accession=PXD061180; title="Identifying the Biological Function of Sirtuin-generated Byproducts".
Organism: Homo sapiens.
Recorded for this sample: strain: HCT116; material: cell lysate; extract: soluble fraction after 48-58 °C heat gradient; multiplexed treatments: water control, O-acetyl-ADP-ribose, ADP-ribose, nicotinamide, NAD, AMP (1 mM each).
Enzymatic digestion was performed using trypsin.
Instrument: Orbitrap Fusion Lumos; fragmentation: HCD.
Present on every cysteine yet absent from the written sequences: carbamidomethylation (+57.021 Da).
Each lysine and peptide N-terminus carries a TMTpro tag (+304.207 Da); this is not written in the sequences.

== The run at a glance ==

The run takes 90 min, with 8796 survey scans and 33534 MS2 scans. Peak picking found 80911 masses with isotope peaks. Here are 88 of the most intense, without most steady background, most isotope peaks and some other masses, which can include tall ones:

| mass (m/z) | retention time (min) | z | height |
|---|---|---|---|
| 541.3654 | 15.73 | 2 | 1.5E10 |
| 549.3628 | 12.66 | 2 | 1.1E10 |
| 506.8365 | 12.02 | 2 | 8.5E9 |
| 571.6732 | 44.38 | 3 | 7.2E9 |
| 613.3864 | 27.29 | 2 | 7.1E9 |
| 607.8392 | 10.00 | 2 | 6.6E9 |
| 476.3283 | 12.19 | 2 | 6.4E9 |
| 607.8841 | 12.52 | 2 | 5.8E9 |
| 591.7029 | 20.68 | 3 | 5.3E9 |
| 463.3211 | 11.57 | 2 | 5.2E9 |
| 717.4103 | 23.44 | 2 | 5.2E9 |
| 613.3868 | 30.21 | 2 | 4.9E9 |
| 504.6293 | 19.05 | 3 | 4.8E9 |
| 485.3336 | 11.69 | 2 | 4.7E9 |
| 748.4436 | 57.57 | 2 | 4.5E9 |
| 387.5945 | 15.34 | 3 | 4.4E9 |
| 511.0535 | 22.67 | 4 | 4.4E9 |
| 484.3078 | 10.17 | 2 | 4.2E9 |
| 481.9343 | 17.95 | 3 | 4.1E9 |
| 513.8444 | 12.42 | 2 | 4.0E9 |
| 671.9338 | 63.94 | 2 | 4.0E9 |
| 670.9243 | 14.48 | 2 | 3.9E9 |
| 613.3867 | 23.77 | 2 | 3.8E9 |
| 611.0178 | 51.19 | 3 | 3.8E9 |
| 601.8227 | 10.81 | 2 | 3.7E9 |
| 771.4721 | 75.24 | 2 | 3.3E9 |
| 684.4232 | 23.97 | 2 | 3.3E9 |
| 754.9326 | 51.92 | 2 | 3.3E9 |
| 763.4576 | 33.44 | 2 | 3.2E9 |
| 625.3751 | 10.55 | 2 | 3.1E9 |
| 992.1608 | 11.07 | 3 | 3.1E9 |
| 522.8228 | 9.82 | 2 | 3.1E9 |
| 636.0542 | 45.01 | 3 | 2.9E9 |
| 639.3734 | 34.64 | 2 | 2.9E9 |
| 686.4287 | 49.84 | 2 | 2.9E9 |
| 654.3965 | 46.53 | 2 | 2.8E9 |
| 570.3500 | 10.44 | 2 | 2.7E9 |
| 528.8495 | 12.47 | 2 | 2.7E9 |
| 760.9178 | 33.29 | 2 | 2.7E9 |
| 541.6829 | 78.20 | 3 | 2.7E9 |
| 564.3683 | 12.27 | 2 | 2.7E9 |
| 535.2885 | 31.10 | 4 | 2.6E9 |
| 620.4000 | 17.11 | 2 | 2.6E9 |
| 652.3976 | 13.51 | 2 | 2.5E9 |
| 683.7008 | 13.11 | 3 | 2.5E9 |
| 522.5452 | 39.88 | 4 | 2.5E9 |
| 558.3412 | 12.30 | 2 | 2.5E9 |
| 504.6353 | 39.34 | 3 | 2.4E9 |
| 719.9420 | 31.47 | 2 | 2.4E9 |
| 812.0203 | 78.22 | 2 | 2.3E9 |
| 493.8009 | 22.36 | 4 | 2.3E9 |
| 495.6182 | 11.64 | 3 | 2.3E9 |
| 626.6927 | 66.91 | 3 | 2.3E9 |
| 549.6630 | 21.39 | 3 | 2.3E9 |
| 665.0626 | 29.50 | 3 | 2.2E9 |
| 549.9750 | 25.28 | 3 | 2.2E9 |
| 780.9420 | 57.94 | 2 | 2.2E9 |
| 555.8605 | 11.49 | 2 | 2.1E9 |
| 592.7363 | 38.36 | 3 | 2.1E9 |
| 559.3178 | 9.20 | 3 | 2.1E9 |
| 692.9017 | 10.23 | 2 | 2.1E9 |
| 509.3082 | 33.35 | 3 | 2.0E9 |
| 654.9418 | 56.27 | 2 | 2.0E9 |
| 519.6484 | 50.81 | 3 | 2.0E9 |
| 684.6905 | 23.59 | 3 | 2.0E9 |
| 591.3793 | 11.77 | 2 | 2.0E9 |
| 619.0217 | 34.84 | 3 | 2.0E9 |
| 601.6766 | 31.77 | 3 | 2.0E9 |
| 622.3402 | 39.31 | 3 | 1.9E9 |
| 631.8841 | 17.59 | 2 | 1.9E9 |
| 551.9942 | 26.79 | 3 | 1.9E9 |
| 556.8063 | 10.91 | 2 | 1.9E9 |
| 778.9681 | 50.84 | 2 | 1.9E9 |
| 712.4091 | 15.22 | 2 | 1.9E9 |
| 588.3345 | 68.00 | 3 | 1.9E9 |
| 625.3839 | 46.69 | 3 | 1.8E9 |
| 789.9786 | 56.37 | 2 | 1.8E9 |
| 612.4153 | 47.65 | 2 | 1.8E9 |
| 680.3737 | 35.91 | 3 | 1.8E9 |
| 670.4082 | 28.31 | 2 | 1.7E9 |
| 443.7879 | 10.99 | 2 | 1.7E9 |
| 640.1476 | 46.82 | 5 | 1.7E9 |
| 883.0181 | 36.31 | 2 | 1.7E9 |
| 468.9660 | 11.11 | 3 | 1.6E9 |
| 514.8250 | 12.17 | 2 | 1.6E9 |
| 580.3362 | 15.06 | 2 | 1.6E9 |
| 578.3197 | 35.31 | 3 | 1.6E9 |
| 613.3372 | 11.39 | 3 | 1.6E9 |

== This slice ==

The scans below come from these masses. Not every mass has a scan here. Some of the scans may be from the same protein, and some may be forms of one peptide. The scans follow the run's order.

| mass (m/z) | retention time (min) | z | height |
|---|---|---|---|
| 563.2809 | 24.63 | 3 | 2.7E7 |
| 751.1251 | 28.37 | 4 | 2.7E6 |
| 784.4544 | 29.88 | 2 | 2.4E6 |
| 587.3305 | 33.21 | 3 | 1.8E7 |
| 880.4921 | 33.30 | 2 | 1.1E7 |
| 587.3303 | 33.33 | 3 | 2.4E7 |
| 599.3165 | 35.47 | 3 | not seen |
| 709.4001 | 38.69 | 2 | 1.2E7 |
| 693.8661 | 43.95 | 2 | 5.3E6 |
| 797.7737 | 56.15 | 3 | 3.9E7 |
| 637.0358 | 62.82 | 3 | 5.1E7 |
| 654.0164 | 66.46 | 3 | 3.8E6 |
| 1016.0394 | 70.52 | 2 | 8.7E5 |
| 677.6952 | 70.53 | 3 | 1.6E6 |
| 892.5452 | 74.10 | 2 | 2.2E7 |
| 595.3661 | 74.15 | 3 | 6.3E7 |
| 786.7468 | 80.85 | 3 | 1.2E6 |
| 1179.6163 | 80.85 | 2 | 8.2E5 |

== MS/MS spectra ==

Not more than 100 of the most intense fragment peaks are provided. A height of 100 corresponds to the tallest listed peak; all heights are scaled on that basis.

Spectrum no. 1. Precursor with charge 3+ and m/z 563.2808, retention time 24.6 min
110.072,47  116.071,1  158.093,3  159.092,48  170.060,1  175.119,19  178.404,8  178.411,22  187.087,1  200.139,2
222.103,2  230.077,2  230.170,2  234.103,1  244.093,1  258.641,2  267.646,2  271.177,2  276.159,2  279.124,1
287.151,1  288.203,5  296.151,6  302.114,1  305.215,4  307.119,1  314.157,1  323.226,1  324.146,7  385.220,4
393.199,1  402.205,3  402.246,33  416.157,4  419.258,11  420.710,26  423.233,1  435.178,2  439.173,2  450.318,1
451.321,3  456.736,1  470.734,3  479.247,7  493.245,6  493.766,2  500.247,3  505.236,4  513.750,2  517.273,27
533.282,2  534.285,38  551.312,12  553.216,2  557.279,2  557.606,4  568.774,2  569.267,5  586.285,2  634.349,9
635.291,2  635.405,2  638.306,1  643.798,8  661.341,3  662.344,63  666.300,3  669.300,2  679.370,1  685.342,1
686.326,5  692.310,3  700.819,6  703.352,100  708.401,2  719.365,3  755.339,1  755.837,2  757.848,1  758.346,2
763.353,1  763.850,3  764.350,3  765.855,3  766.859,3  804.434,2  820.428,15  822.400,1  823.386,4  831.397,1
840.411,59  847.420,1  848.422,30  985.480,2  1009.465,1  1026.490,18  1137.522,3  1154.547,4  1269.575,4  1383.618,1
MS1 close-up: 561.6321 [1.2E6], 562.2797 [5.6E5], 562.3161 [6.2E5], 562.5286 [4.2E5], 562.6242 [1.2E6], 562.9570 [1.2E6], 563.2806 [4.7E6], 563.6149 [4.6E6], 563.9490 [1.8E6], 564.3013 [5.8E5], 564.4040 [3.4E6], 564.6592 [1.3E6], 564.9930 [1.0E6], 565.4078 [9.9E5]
Fragment assignments:
175.119: y1
288.203: y2
402.246: y3
517.273: y4
703.352: y5
840.411: y6
420.710: y6++
1026.490: y7
513.750: y7++
1154.547: y8
1269.575: y9
635.291: y9++
419.258: b1
534.285: b2
662.344: b3
848.422: b4
985.480: b5
493.245: b5++
586.285: b6++
643.798: b7++
700.819: b8++
158.093: y1-NH3
271.177: y2-NH3
385.220: y3-NH3
500.247: y4-NH3
685.342: y5-H2O
686.326: y5-NH3
822.400: y6-H2O
823.386: y6-NH3
1009.465: y7-NH3
505.236: y7-NH3++
1137.522: y8-NH3
568.774: y8-H2O++
569.267: y8-NH3++
831.397: b4-NH3
692.310: b8-NH3++
634.349: a3
820.428: a4
557.279: prec-H2O+++
557.606: prec-NH3+++
230.077: int DN
244.093: int DQ
296.151: int WH-CO
302.114: int WD
324.146: int WH
416.157: int WDN
439.173: int HWD
553.216: int HWDN
110.072: imm(H)
159.092: imm(W)
305.215: whole tag
Suggested sequence: NDQWHWDNIR
Estimated confidence: 99%

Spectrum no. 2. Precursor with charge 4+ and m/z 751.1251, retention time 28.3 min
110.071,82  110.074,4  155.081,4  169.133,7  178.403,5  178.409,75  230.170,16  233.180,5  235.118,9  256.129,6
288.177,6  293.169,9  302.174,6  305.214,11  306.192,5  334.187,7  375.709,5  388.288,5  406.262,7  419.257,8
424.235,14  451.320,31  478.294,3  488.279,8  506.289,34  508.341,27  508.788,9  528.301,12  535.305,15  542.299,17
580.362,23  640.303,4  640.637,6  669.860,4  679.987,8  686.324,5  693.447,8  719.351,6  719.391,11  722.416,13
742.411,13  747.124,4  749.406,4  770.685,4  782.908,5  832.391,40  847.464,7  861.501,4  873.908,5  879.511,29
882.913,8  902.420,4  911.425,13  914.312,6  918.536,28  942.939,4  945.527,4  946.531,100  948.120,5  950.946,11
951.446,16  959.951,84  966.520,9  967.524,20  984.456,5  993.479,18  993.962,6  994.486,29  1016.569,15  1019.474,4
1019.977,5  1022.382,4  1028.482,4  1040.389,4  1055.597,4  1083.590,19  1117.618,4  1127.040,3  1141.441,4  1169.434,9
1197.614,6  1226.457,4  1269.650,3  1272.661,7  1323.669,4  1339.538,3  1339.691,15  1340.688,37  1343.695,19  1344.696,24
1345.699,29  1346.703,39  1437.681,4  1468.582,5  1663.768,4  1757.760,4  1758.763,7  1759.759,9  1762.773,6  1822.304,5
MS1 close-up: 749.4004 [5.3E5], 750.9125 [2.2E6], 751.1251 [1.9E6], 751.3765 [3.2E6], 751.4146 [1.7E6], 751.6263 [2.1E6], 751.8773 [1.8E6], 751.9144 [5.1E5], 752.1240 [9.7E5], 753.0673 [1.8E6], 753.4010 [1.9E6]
Fragment assignments:
451.320: y1
580.362: y2
693.447: y3
879.511: y5
1016.569: y6
508.788: y6++
1117.618: y7
1437.681: y9
1663.768: y11
832.391: y11++
882.913: y12++
911.425: y13++
959.951: y14++
640.303: y14+++
1028.482: y15++
419.257: b1
506.289: b2
847.464: b5
946.531: b6
1083.590: b7
542.299: b7++
669.860: b10++
782.908: b12++
942.939: b14++
861.501: y5-H2O
873.908: y12-H2O++
902.420: y13-H2O++
950.946: y14-H2O++
951.446: y14-NH3++
1019.474: y15-H2O++
1019.977: y15-NH3++
488.279: b2-H2O
984.456: b15-H2O++
478.294: a2
918.536: a6
1055.597: a7
155.081: int PG
235.118: int HP
256.129: int PGT
334.187: int PVH
110.071: imm(H)
305.214: whole tag
640.637: y14+++ isotope
Suggested sequence: NSPFPVHPGTPECCTHEGLEK
Estimated confidence: 99%

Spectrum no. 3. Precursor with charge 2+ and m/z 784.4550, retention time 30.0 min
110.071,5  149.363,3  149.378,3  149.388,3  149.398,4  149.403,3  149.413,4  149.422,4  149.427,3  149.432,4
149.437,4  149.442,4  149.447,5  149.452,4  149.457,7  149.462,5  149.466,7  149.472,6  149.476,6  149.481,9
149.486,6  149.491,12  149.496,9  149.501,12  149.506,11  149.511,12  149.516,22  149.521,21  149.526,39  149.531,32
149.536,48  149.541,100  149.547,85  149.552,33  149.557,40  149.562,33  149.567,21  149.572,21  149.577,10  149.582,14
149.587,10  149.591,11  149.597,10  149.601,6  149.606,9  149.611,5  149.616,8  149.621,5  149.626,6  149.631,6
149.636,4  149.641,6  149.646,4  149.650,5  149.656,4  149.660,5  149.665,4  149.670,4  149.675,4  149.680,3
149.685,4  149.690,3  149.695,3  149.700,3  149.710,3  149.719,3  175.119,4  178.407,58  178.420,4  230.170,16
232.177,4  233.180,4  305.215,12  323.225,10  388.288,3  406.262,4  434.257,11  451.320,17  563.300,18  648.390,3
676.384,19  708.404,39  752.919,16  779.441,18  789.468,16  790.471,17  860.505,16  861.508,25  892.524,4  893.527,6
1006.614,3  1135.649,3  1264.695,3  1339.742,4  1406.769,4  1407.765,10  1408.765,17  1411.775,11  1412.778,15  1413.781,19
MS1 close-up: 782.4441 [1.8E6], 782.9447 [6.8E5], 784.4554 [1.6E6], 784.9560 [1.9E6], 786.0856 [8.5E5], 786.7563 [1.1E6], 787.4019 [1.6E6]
Fragment assignments:
451.320: y1
708.404: y3
779.441: y4
892.524: y5
434.257: b1
563.300: b2
676.384: b3
789.468: b4
860.505: b5
406.262: a1
648.390: a3
305.215: whole tag
Suggested sequence: EEIIAPCK
Estimated confidence: 90%

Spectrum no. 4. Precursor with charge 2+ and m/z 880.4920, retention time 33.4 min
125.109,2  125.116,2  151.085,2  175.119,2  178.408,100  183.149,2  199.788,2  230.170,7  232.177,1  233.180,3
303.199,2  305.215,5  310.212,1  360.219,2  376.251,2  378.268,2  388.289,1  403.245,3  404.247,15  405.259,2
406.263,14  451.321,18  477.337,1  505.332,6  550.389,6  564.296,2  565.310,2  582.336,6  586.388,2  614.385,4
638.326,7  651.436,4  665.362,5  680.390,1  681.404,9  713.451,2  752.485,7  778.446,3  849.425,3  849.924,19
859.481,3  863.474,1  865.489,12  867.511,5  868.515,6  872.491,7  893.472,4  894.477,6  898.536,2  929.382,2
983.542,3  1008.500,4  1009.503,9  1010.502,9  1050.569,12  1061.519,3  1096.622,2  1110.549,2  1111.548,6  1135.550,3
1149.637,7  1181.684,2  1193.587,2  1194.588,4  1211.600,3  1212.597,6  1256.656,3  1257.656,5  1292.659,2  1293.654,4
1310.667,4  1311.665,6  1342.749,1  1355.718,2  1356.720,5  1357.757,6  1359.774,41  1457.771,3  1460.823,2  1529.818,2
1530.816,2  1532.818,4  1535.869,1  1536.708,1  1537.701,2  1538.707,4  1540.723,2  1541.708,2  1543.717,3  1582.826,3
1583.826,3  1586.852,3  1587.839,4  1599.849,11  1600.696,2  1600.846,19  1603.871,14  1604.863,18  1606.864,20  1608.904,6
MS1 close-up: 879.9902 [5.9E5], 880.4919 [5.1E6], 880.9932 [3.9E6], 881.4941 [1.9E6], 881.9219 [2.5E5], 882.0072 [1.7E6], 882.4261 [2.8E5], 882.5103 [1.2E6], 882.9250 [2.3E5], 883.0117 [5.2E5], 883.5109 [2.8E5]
Fragment assignments:
451.321: y1
550.389: y2
651.436: y3
752.485: y4
867.511: y5
406.263: b1
505.332: b2
665.362: b3
778.446: b4
893.472: b5
1008.500: b6
378.268: a1
477.337: a2
305.215: whole tag
Suggested sequence: TVCLDDTTVK
Estimated confidence: 90%

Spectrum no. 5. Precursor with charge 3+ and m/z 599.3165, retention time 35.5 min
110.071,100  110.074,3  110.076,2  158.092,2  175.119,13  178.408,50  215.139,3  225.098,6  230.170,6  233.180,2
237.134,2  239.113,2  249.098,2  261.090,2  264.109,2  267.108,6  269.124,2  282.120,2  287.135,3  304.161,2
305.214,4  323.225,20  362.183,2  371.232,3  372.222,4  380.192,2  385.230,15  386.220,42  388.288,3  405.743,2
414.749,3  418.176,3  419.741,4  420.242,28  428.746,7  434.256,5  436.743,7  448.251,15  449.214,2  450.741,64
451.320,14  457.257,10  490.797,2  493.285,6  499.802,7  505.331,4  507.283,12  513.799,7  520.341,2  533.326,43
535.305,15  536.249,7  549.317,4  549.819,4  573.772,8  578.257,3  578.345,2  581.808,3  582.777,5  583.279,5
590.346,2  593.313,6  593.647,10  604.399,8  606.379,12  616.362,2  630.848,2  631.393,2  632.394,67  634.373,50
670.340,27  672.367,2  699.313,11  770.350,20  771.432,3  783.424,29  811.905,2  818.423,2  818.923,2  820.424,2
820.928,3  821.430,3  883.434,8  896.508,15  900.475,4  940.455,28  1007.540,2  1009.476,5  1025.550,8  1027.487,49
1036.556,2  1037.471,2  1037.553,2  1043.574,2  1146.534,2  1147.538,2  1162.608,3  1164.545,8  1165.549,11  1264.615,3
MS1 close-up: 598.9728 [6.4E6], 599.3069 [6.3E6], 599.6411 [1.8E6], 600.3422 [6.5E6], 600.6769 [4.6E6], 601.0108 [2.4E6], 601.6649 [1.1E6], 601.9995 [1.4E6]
Fragment assignments:
175.119: y1
304.161: y2
536.249: y4
699.313: y5
770.350: y6
883.434: y7
940.455: y8
1027.487: y9
1164.545: y10
582.777: y10++
420.242: b1
533.326: b2
632.394: b3
385.230: b4++
428.746: b5++
457.257: b6++
513.799: b7++
549.317: b8++
630.848: b9++
158.092: y1-NH3
287.135: y2-NH3
418.176: y3-NH3
1009.476: y9-H2O
1146.534: y10-H2O
573.772: y10-H2O++
419.741: b5-H2O++
448.251: b6-H2O++
672.367: b10-H2O++
505.331: a2
604.399: a3
593.313: prec-H2O+++
225.098: int HS
237.134: int VH
261.090: int ME
264.109: int HSG-H2O
282.120: int HSG
110.071: imm(H)
305.214: whole tag
549.819: b8++ isotope
583.279: y10++ isotope
593.647: prec-H2O+++ isotope
1147.538: y10-H2O isotope
1165.549: y10 isotope
Suggested sequence: DIVHSGLAYTMER
Estimated confidence: 99%

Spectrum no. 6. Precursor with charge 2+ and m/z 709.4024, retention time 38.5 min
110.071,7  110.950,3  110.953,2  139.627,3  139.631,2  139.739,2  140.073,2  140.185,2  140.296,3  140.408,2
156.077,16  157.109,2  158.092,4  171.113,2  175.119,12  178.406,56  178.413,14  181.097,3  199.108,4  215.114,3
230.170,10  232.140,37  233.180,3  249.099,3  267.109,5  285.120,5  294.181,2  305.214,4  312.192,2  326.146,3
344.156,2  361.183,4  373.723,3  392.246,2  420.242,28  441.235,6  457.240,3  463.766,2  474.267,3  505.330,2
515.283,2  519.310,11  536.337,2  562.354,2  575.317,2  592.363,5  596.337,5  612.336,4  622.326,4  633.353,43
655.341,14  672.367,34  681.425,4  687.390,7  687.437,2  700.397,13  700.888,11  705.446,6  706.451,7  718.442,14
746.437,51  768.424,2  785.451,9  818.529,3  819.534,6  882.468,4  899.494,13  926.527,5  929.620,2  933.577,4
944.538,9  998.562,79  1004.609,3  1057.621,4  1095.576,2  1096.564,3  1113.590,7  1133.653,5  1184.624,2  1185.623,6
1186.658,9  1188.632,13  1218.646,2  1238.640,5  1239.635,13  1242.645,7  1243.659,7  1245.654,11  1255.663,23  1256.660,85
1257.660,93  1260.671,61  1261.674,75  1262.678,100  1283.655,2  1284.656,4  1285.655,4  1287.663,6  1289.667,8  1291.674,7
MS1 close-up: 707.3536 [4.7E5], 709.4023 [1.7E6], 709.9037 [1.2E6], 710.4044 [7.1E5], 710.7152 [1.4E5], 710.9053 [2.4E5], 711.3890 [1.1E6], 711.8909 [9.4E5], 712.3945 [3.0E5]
Fragment assignments:
175.119: y1
232.140: y2
361.183: y3
474.267: y4
575.317: y5
672.367: y6
785.451: y7
899.494: y8
998.562: y9
420.242: b1
519.310: b2
633.353: b3
746.437: b4
944.538: b6
1057.621: b7
1186.658: b8
157.109: y1-H2O
158.092: y1-NH3
215.114: y2-NH3
344.156: y3-NH3
457.240: y4-NH3
655.341: y6-NH3
768.424: y7-NH3
882.468: y8-NH3
926.527: b6-H2O
392.246: a1
718.442: a4
700.397: prec-H2O++
700.888: prec-NH3++
294.181: int IPT-H2O
312.192: int IPT
441.235: int PTLE
305.214: whole tag
Suggested sequence: DVNIPTLEGR
Estimated confidence: 99%

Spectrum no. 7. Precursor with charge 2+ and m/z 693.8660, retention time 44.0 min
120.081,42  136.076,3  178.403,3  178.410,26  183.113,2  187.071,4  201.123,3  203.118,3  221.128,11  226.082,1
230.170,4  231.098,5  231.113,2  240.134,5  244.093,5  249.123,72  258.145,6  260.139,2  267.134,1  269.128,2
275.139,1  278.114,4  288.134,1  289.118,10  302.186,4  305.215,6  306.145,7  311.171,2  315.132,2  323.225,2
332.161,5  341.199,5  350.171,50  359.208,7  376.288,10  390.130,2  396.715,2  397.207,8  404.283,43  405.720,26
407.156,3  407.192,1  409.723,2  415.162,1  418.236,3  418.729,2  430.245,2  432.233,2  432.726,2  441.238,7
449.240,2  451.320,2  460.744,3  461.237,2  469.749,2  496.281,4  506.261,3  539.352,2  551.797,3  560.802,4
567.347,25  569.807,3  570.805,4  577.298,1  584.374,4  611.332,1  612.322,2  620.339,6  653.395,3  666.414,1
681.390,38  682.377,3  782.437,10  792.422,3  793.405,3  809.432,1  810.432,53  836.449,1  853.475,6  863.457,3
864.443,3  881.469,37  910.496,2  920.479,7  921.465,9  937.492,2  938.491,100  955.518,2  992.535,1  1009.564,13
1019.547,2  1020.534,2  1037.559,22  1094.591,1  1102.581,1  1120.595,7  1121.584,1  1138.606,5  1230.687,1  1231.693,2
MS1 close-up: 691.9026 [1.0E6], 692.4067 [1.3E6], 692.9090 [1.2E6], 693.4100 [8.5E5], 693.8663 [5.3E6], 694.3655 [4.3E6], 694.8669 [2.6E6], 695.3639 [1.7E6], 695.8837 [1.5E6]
Fragment assignments:
249.123: y2
350.171: y3
449.240: y4
506.261: y5
577.298: y6
404.283: b1
567.347: b2
681.390: b3
810.432: b4
881.469: b5
938.491: b6
1037.559: b7
1138.606: b8
231.113: y2-H2O
332.161: y3-H2O
792.422: b4-H2O
793.405: b4-NH3
863.457: b5-H2O
864.443: b5-NH3
920.479: b6-H2O
921.465: b6-NH3
1019.547: b7-H2O
1020.534: b7-NH3
1120.595: b8-H2O
1121.584: b8-NH3
376.288: a1
539.352: a2
653.395: a3
782.437: a4
853.475: a5
910.496: a6
1009.564: a7
183.113: int VT-H2O
201.123: int VT
226.082: int NE-H2O
240.134: int GVT-H2O
244.093: int NE
258.145: int GVT
278.114: int YN
315.132: int NEA
407.156: int YNE
120.081: imm(F)
136.076: imm(Y)
305.215: whole tag
Suggested sequence: VYNEAGVTFT[Dehydrated]
Estimated confidence: 85%
Also possible: something unlisted - 15%

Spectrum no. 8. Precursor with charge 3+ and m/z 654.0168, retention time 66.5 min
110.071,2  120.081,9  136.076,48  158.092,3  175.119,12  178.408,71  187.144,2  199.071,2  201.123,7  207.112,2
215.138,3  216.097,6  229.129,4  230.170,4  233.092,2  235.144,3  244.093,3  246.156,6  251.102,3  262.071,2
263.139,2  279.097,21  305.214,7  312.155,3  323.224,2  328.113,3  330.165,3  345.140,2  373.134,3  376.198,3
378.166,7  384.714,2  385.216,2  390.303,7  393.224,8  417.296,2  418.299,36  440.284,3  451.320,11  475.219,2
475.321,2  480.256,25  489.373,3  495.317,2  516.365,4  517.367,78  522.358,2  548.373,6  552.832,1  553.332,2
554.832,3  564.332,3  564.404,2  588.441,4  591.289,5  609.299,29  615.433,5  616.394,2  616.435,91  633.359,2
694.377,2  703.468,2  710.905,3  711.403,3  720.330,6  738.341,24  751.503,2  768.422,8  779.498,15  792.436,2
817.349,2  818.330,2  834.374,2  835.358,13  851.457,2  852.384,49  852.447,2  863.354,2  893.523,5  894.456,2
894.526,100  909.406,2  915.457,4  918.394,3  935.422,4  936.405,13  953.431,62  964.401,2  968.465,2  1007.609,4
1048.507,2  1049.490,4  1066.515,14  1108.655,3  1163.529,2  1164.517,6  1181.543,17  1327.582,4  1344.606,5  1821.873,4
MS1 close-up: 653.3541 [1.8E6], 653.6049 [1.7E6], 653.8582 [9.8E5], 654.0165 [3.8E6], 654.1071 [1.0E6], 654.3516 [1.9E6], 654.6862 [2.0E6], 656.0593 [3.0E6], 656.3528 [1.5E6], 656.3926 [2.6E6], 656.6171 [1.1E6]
Fragment assignments:
175.119: y1
246.156: y2
393.224: y3
480.256: y4
609.299: y5
738.341: y6
852.384: y7
953.431: y8
1066.515: y9
1181.543: y10
1344.606: y11
418.299: b1
517.367: b2
616.435: b3
779.498: b4
894.526: b5
1007.609: b6
1108.655: b7
158.092: y1-NH3
229.129: y2-NH3
376.198: y3-NH3
591.289: y5-H2O
720.330: y6-H2O
834.374: y7-H2O
835.358: y7-NH3
935.422: y8-H2O
936.405: y8-NH3
1048.507: y9-H2O
1049.490: y9-NH3
1163.529: y10-H2O
1164.517: y10-NH3
1327.582: y11-NH3
390.303: a1
489.373: a2
588.441: a3
751.503: a4
187.144: int IT-CO
215.138: int IT
216.097: int TN
235.144: int VY-CO
244.093: int NE
251.102: int YD-CO
263.139: int VY
279.097: int YD
312.155: int DIT-H2O
330.165: int DIT
345.140: int TNE
373.134: int NEE
378.166: int VYD
120.081: imm(F)
136.076: imm(Y)
305.214: whole tag
Suggested sequence: IVVYDITNEESFAR
Estimated confidence: 99%

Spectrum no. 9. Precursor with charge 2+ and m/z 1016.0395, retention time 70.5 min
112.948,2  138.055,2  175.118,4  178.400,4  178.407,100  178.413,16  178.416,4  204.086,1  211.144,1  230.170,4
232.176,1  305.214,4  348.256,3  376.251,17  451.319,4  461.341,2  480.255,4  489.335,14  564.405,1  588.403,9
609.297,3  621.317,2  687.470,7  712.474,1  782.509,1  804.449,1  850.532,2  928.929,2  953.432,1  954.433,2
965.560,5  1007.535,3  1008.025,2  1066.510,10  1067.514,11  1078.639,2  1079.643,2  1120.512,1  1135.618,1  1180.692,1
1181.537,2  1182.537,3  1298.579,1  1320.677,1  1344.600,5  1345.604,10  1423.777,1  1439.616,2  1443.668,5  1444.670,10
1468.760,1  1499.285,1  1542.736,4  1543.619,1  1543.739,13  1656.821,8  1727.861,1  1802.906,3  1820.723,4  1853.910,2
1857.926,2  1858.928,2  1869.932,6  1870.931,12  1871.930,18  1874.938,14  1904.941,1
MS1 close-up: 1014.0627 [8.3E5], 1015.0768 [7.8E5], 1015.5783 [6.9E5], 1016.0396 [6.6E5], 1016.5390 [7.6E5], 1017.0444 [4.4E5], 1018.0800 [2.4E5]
Relative to scan 8, this peptide measures about 71.04 Da heavier. Recurring here: that scan's y1, y4, y5, y8, y9, y10 and y11. Moved by the same mass: that scan's b1 to 489.335 (b2 here), b2 to 588.403 (b3 here), b3 to 687.470 (b4 here), b4 to 850.532 (b5 here), b5 to 965.560 (b6 here).
Fragment assignments:
175.118: y1
480.255: y4
609.297: y5
953.432: y8
1066.510: y9
1181.537: y10
1344.600: y11
1443.668: y12
1542.736: y13
376.251: b1
489.335: b2
588.403: b3
687.470: b4
850.532: b5
965.560: b6
1078.639: b7
348.256: a1
461.341: a2
305.214: whole tag
954.433: y8 isotope
1067.514: y9 isotope
1079.643: b7 isotope
1182.537: y10 isotope
Suggested sequence: AIVVYDITNEESFAR
Estimated confidence: 99%

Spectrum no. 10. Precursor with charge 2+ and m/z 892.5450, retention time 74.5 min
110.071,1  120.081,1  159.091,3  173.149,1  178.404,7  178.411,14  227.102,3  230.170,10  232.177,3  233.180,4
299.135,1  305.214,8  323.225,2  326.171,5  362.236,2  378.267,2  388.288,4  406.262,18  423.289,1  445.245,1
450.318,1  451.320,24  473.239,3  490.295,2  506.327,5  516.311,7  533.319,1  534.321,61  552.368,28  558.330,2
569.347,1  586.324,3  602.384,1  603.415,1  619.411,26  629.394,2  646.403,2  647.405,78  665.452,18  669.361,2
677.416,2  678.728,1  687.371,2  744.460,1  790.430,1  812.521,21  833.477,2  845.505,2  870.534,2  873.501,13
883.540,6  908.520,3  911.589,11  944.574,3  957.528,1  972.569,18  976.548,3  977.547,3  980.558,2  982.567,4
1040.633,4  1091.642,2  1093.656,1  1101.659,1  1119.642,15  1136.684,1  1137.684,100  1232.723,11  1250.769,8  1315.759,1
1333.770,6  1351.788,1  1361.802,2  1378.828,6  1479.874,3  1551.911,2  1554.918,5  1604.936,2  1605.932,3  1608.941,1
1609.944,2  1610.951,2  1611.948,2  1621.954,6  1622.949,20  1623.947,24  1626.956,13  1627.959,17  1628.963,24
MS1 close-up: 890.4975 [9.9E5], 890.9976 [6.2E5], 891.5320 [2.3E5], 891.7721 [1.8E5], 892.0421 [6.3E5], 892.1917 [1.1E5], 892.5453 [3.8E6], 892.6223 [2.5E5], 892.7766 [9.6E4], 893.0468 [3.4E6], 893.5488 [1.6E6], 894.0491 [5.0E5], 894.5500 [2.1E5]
Fragment assignments:
451.320: y1
552.368: y2
665.452: y3
812.521: y4
911.589: y5
1040.633: y6
1137.684: y7
569.347: y7++
1250.769: y8
1378.828: y9
406.262: b1
534.321: b2
647.405: b3
744.460: b4
873.501: b5
972.569: b6
1119.642: b7
1232.723: b8
1333.770: b9
1361.802: y9-NH3
516.311: b2-H2O
629.394: b3-H2O
1315.759: b9-H2O
378.267: a1
506.327: a2
619.411: a3
845.505: a5
944.574: a6
1091.642: a7
883.540: prec-H2O++
227.102: int PE
326.171: int PEV
473.239: int PEVF
586.324: int PEVFL
687.371: int PEVFLT
120.081: imm(F)
305.214: whole tag
Suggested sequence: TQIPEVFLTK
Estimated confidence: 99%

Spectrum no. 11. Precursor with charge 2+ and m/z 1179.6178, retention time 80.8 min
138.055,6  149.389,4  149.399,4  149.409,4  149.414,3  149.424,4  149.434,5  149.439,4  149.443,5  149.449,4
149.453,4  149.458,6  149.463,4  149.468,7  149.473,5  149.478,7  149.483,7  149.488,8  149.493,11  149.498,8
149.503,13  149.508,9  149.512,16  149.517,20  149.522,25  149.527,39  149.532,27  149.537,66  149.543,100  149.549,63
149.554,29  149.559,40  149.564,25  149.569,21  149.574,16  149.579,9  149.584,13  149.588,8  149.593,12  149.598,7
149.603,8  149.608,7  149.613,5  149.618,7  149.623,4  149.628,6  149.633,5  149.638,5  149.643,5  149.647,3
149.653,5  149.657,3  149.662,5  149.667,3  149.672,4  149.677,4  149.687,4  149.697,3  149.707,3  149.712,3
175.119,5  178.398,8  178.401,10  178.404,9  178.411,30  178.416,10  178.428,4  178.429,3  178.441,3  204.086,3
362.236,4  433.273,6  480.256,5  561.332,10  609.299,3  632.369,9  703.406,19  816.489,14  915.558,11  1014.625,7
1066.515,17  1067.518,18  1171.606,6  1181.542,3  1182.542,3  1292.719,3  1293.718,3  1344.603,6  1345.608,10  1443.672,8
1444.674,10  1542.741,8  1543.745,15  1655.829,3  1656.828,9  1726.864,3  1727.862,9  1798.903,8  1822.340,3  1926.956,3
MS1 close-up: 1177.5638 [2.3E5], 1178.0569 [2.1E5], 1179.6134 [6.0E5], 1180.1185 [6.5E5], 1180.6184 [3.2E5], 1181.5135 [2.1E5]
Against scan 9, this peptide measures about 327.16 Da heavier. Recurring here: scan 9's y1, y4, y5, y9, y10, y11, y12 and y13. Moved by the same mass: that scan's b1 to 703.406 (b5 here), b2 to 816.489 (b6 here), b3 to 915.558 (b7 here), b4 to 1014.625 (b8 here), b6 to 1292.719 (b10 here).
Fragment assignments:
175.119: y1
480.256: y4
609.299: y5
1066.515: y9
1181.542: y10
1344.603: y11
1443.672: y12
1542.741: y13
1655.829: y14
1726.864: y15
362.236: b1
433.273: b2
561.332: b3
632.369: b4
703.406: b5
816.489: b6
915.558: b7
1014.625: b8
1292.719: b10
1067.518: y9 isotope
1182.542: y10 isotope
1293.718: b10 isotope
1444.674: y12 isotope
1543.745: y13 isotope
Suggested sequence: GAQAAIVVYDITNEESFAR
Estimated confidence: 90%

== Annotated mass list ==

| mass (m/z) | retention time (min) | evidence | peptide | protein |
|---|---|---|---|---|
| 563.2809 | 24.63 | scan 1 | NDQWHWDNIR | ROCK2 |
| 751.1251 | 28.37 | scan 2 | NSPFPVHPGTPECCTHEGLEK | GC of Bos taurus, a contaminant |
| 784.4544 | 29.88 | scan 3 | EEIIAPCK | ROCK2 |
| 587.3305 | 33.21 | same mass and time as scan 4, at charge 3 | TVCLDDTTVK | RAB5A (or a close relative) |
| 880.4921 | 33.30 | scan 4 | TVCLDDTTVK | RAB5A (or a close relative) |
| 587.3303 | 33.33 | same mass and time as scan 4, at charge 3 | TVCLDDTTVK | RAB5A (or a close relative) |
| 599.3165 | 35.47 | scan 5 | DIVHSGLAYTMER | GLUD1 |
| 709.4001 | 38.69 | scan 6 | DVNIPTLEGR | DLGAP5 |
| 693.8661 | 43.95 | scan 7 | VYNEAGVTFT[Dehydrated] | GLUD1 |
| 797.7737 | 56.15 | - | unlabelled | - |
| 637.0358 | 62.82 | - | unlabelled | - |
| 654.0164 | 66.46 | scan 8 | IVVYDITNEESFAR | RAB5A |
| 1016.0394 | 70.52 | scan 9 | AIVVYDITNEESFAR | RAB5A |
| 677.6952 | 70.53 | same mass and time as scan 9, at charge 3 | AIVVYDITNEESFAR | RAB5A |
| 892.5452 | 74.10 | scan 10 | TQIPEVFLTK | GC of Bos taurus, a contaminant |
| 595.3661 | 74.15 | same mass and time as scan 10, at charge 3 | TQIPEVFLTK | GC of Bos taurus, a contaminant |
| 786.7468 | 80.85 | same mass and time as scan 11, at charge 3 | GAQAAIVVYDITNEESFAR | RAB5A |
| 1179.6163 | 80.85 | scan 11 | GAQAAIVVYDITNEESFAR | RAB5A |

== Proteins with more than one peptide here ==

- Scans 1 and 3: 2 peptides of Rho-associated protein kinase 2 (ROCK2, O75116). These scans cover residues 356-365 and 1309-1316 of its 1388 residues.
- Scans 2 and 10: 2 peptides of Vitamin D-binding protein (GC, Q3MHN5, Bos taurus), a common contaminant. These scans cover residues 99-119 and 353-362 of its 474 residues.
- Scans 4, 8, 9 and 11: 4 peptides of Ras-related protein Rab-5A (RAB5A, P20339). These scans cover residues 61-70 and 92-110 of its 215 residues. 1 of the peptides could also come from a close relative.
- Scans 5 and 7: 2 peptides of Glutamate dehydrogenase 1, mitochondrial (GLUD1, P00367). These scans cover residues 504-516 and 549-558 of its 558 residues.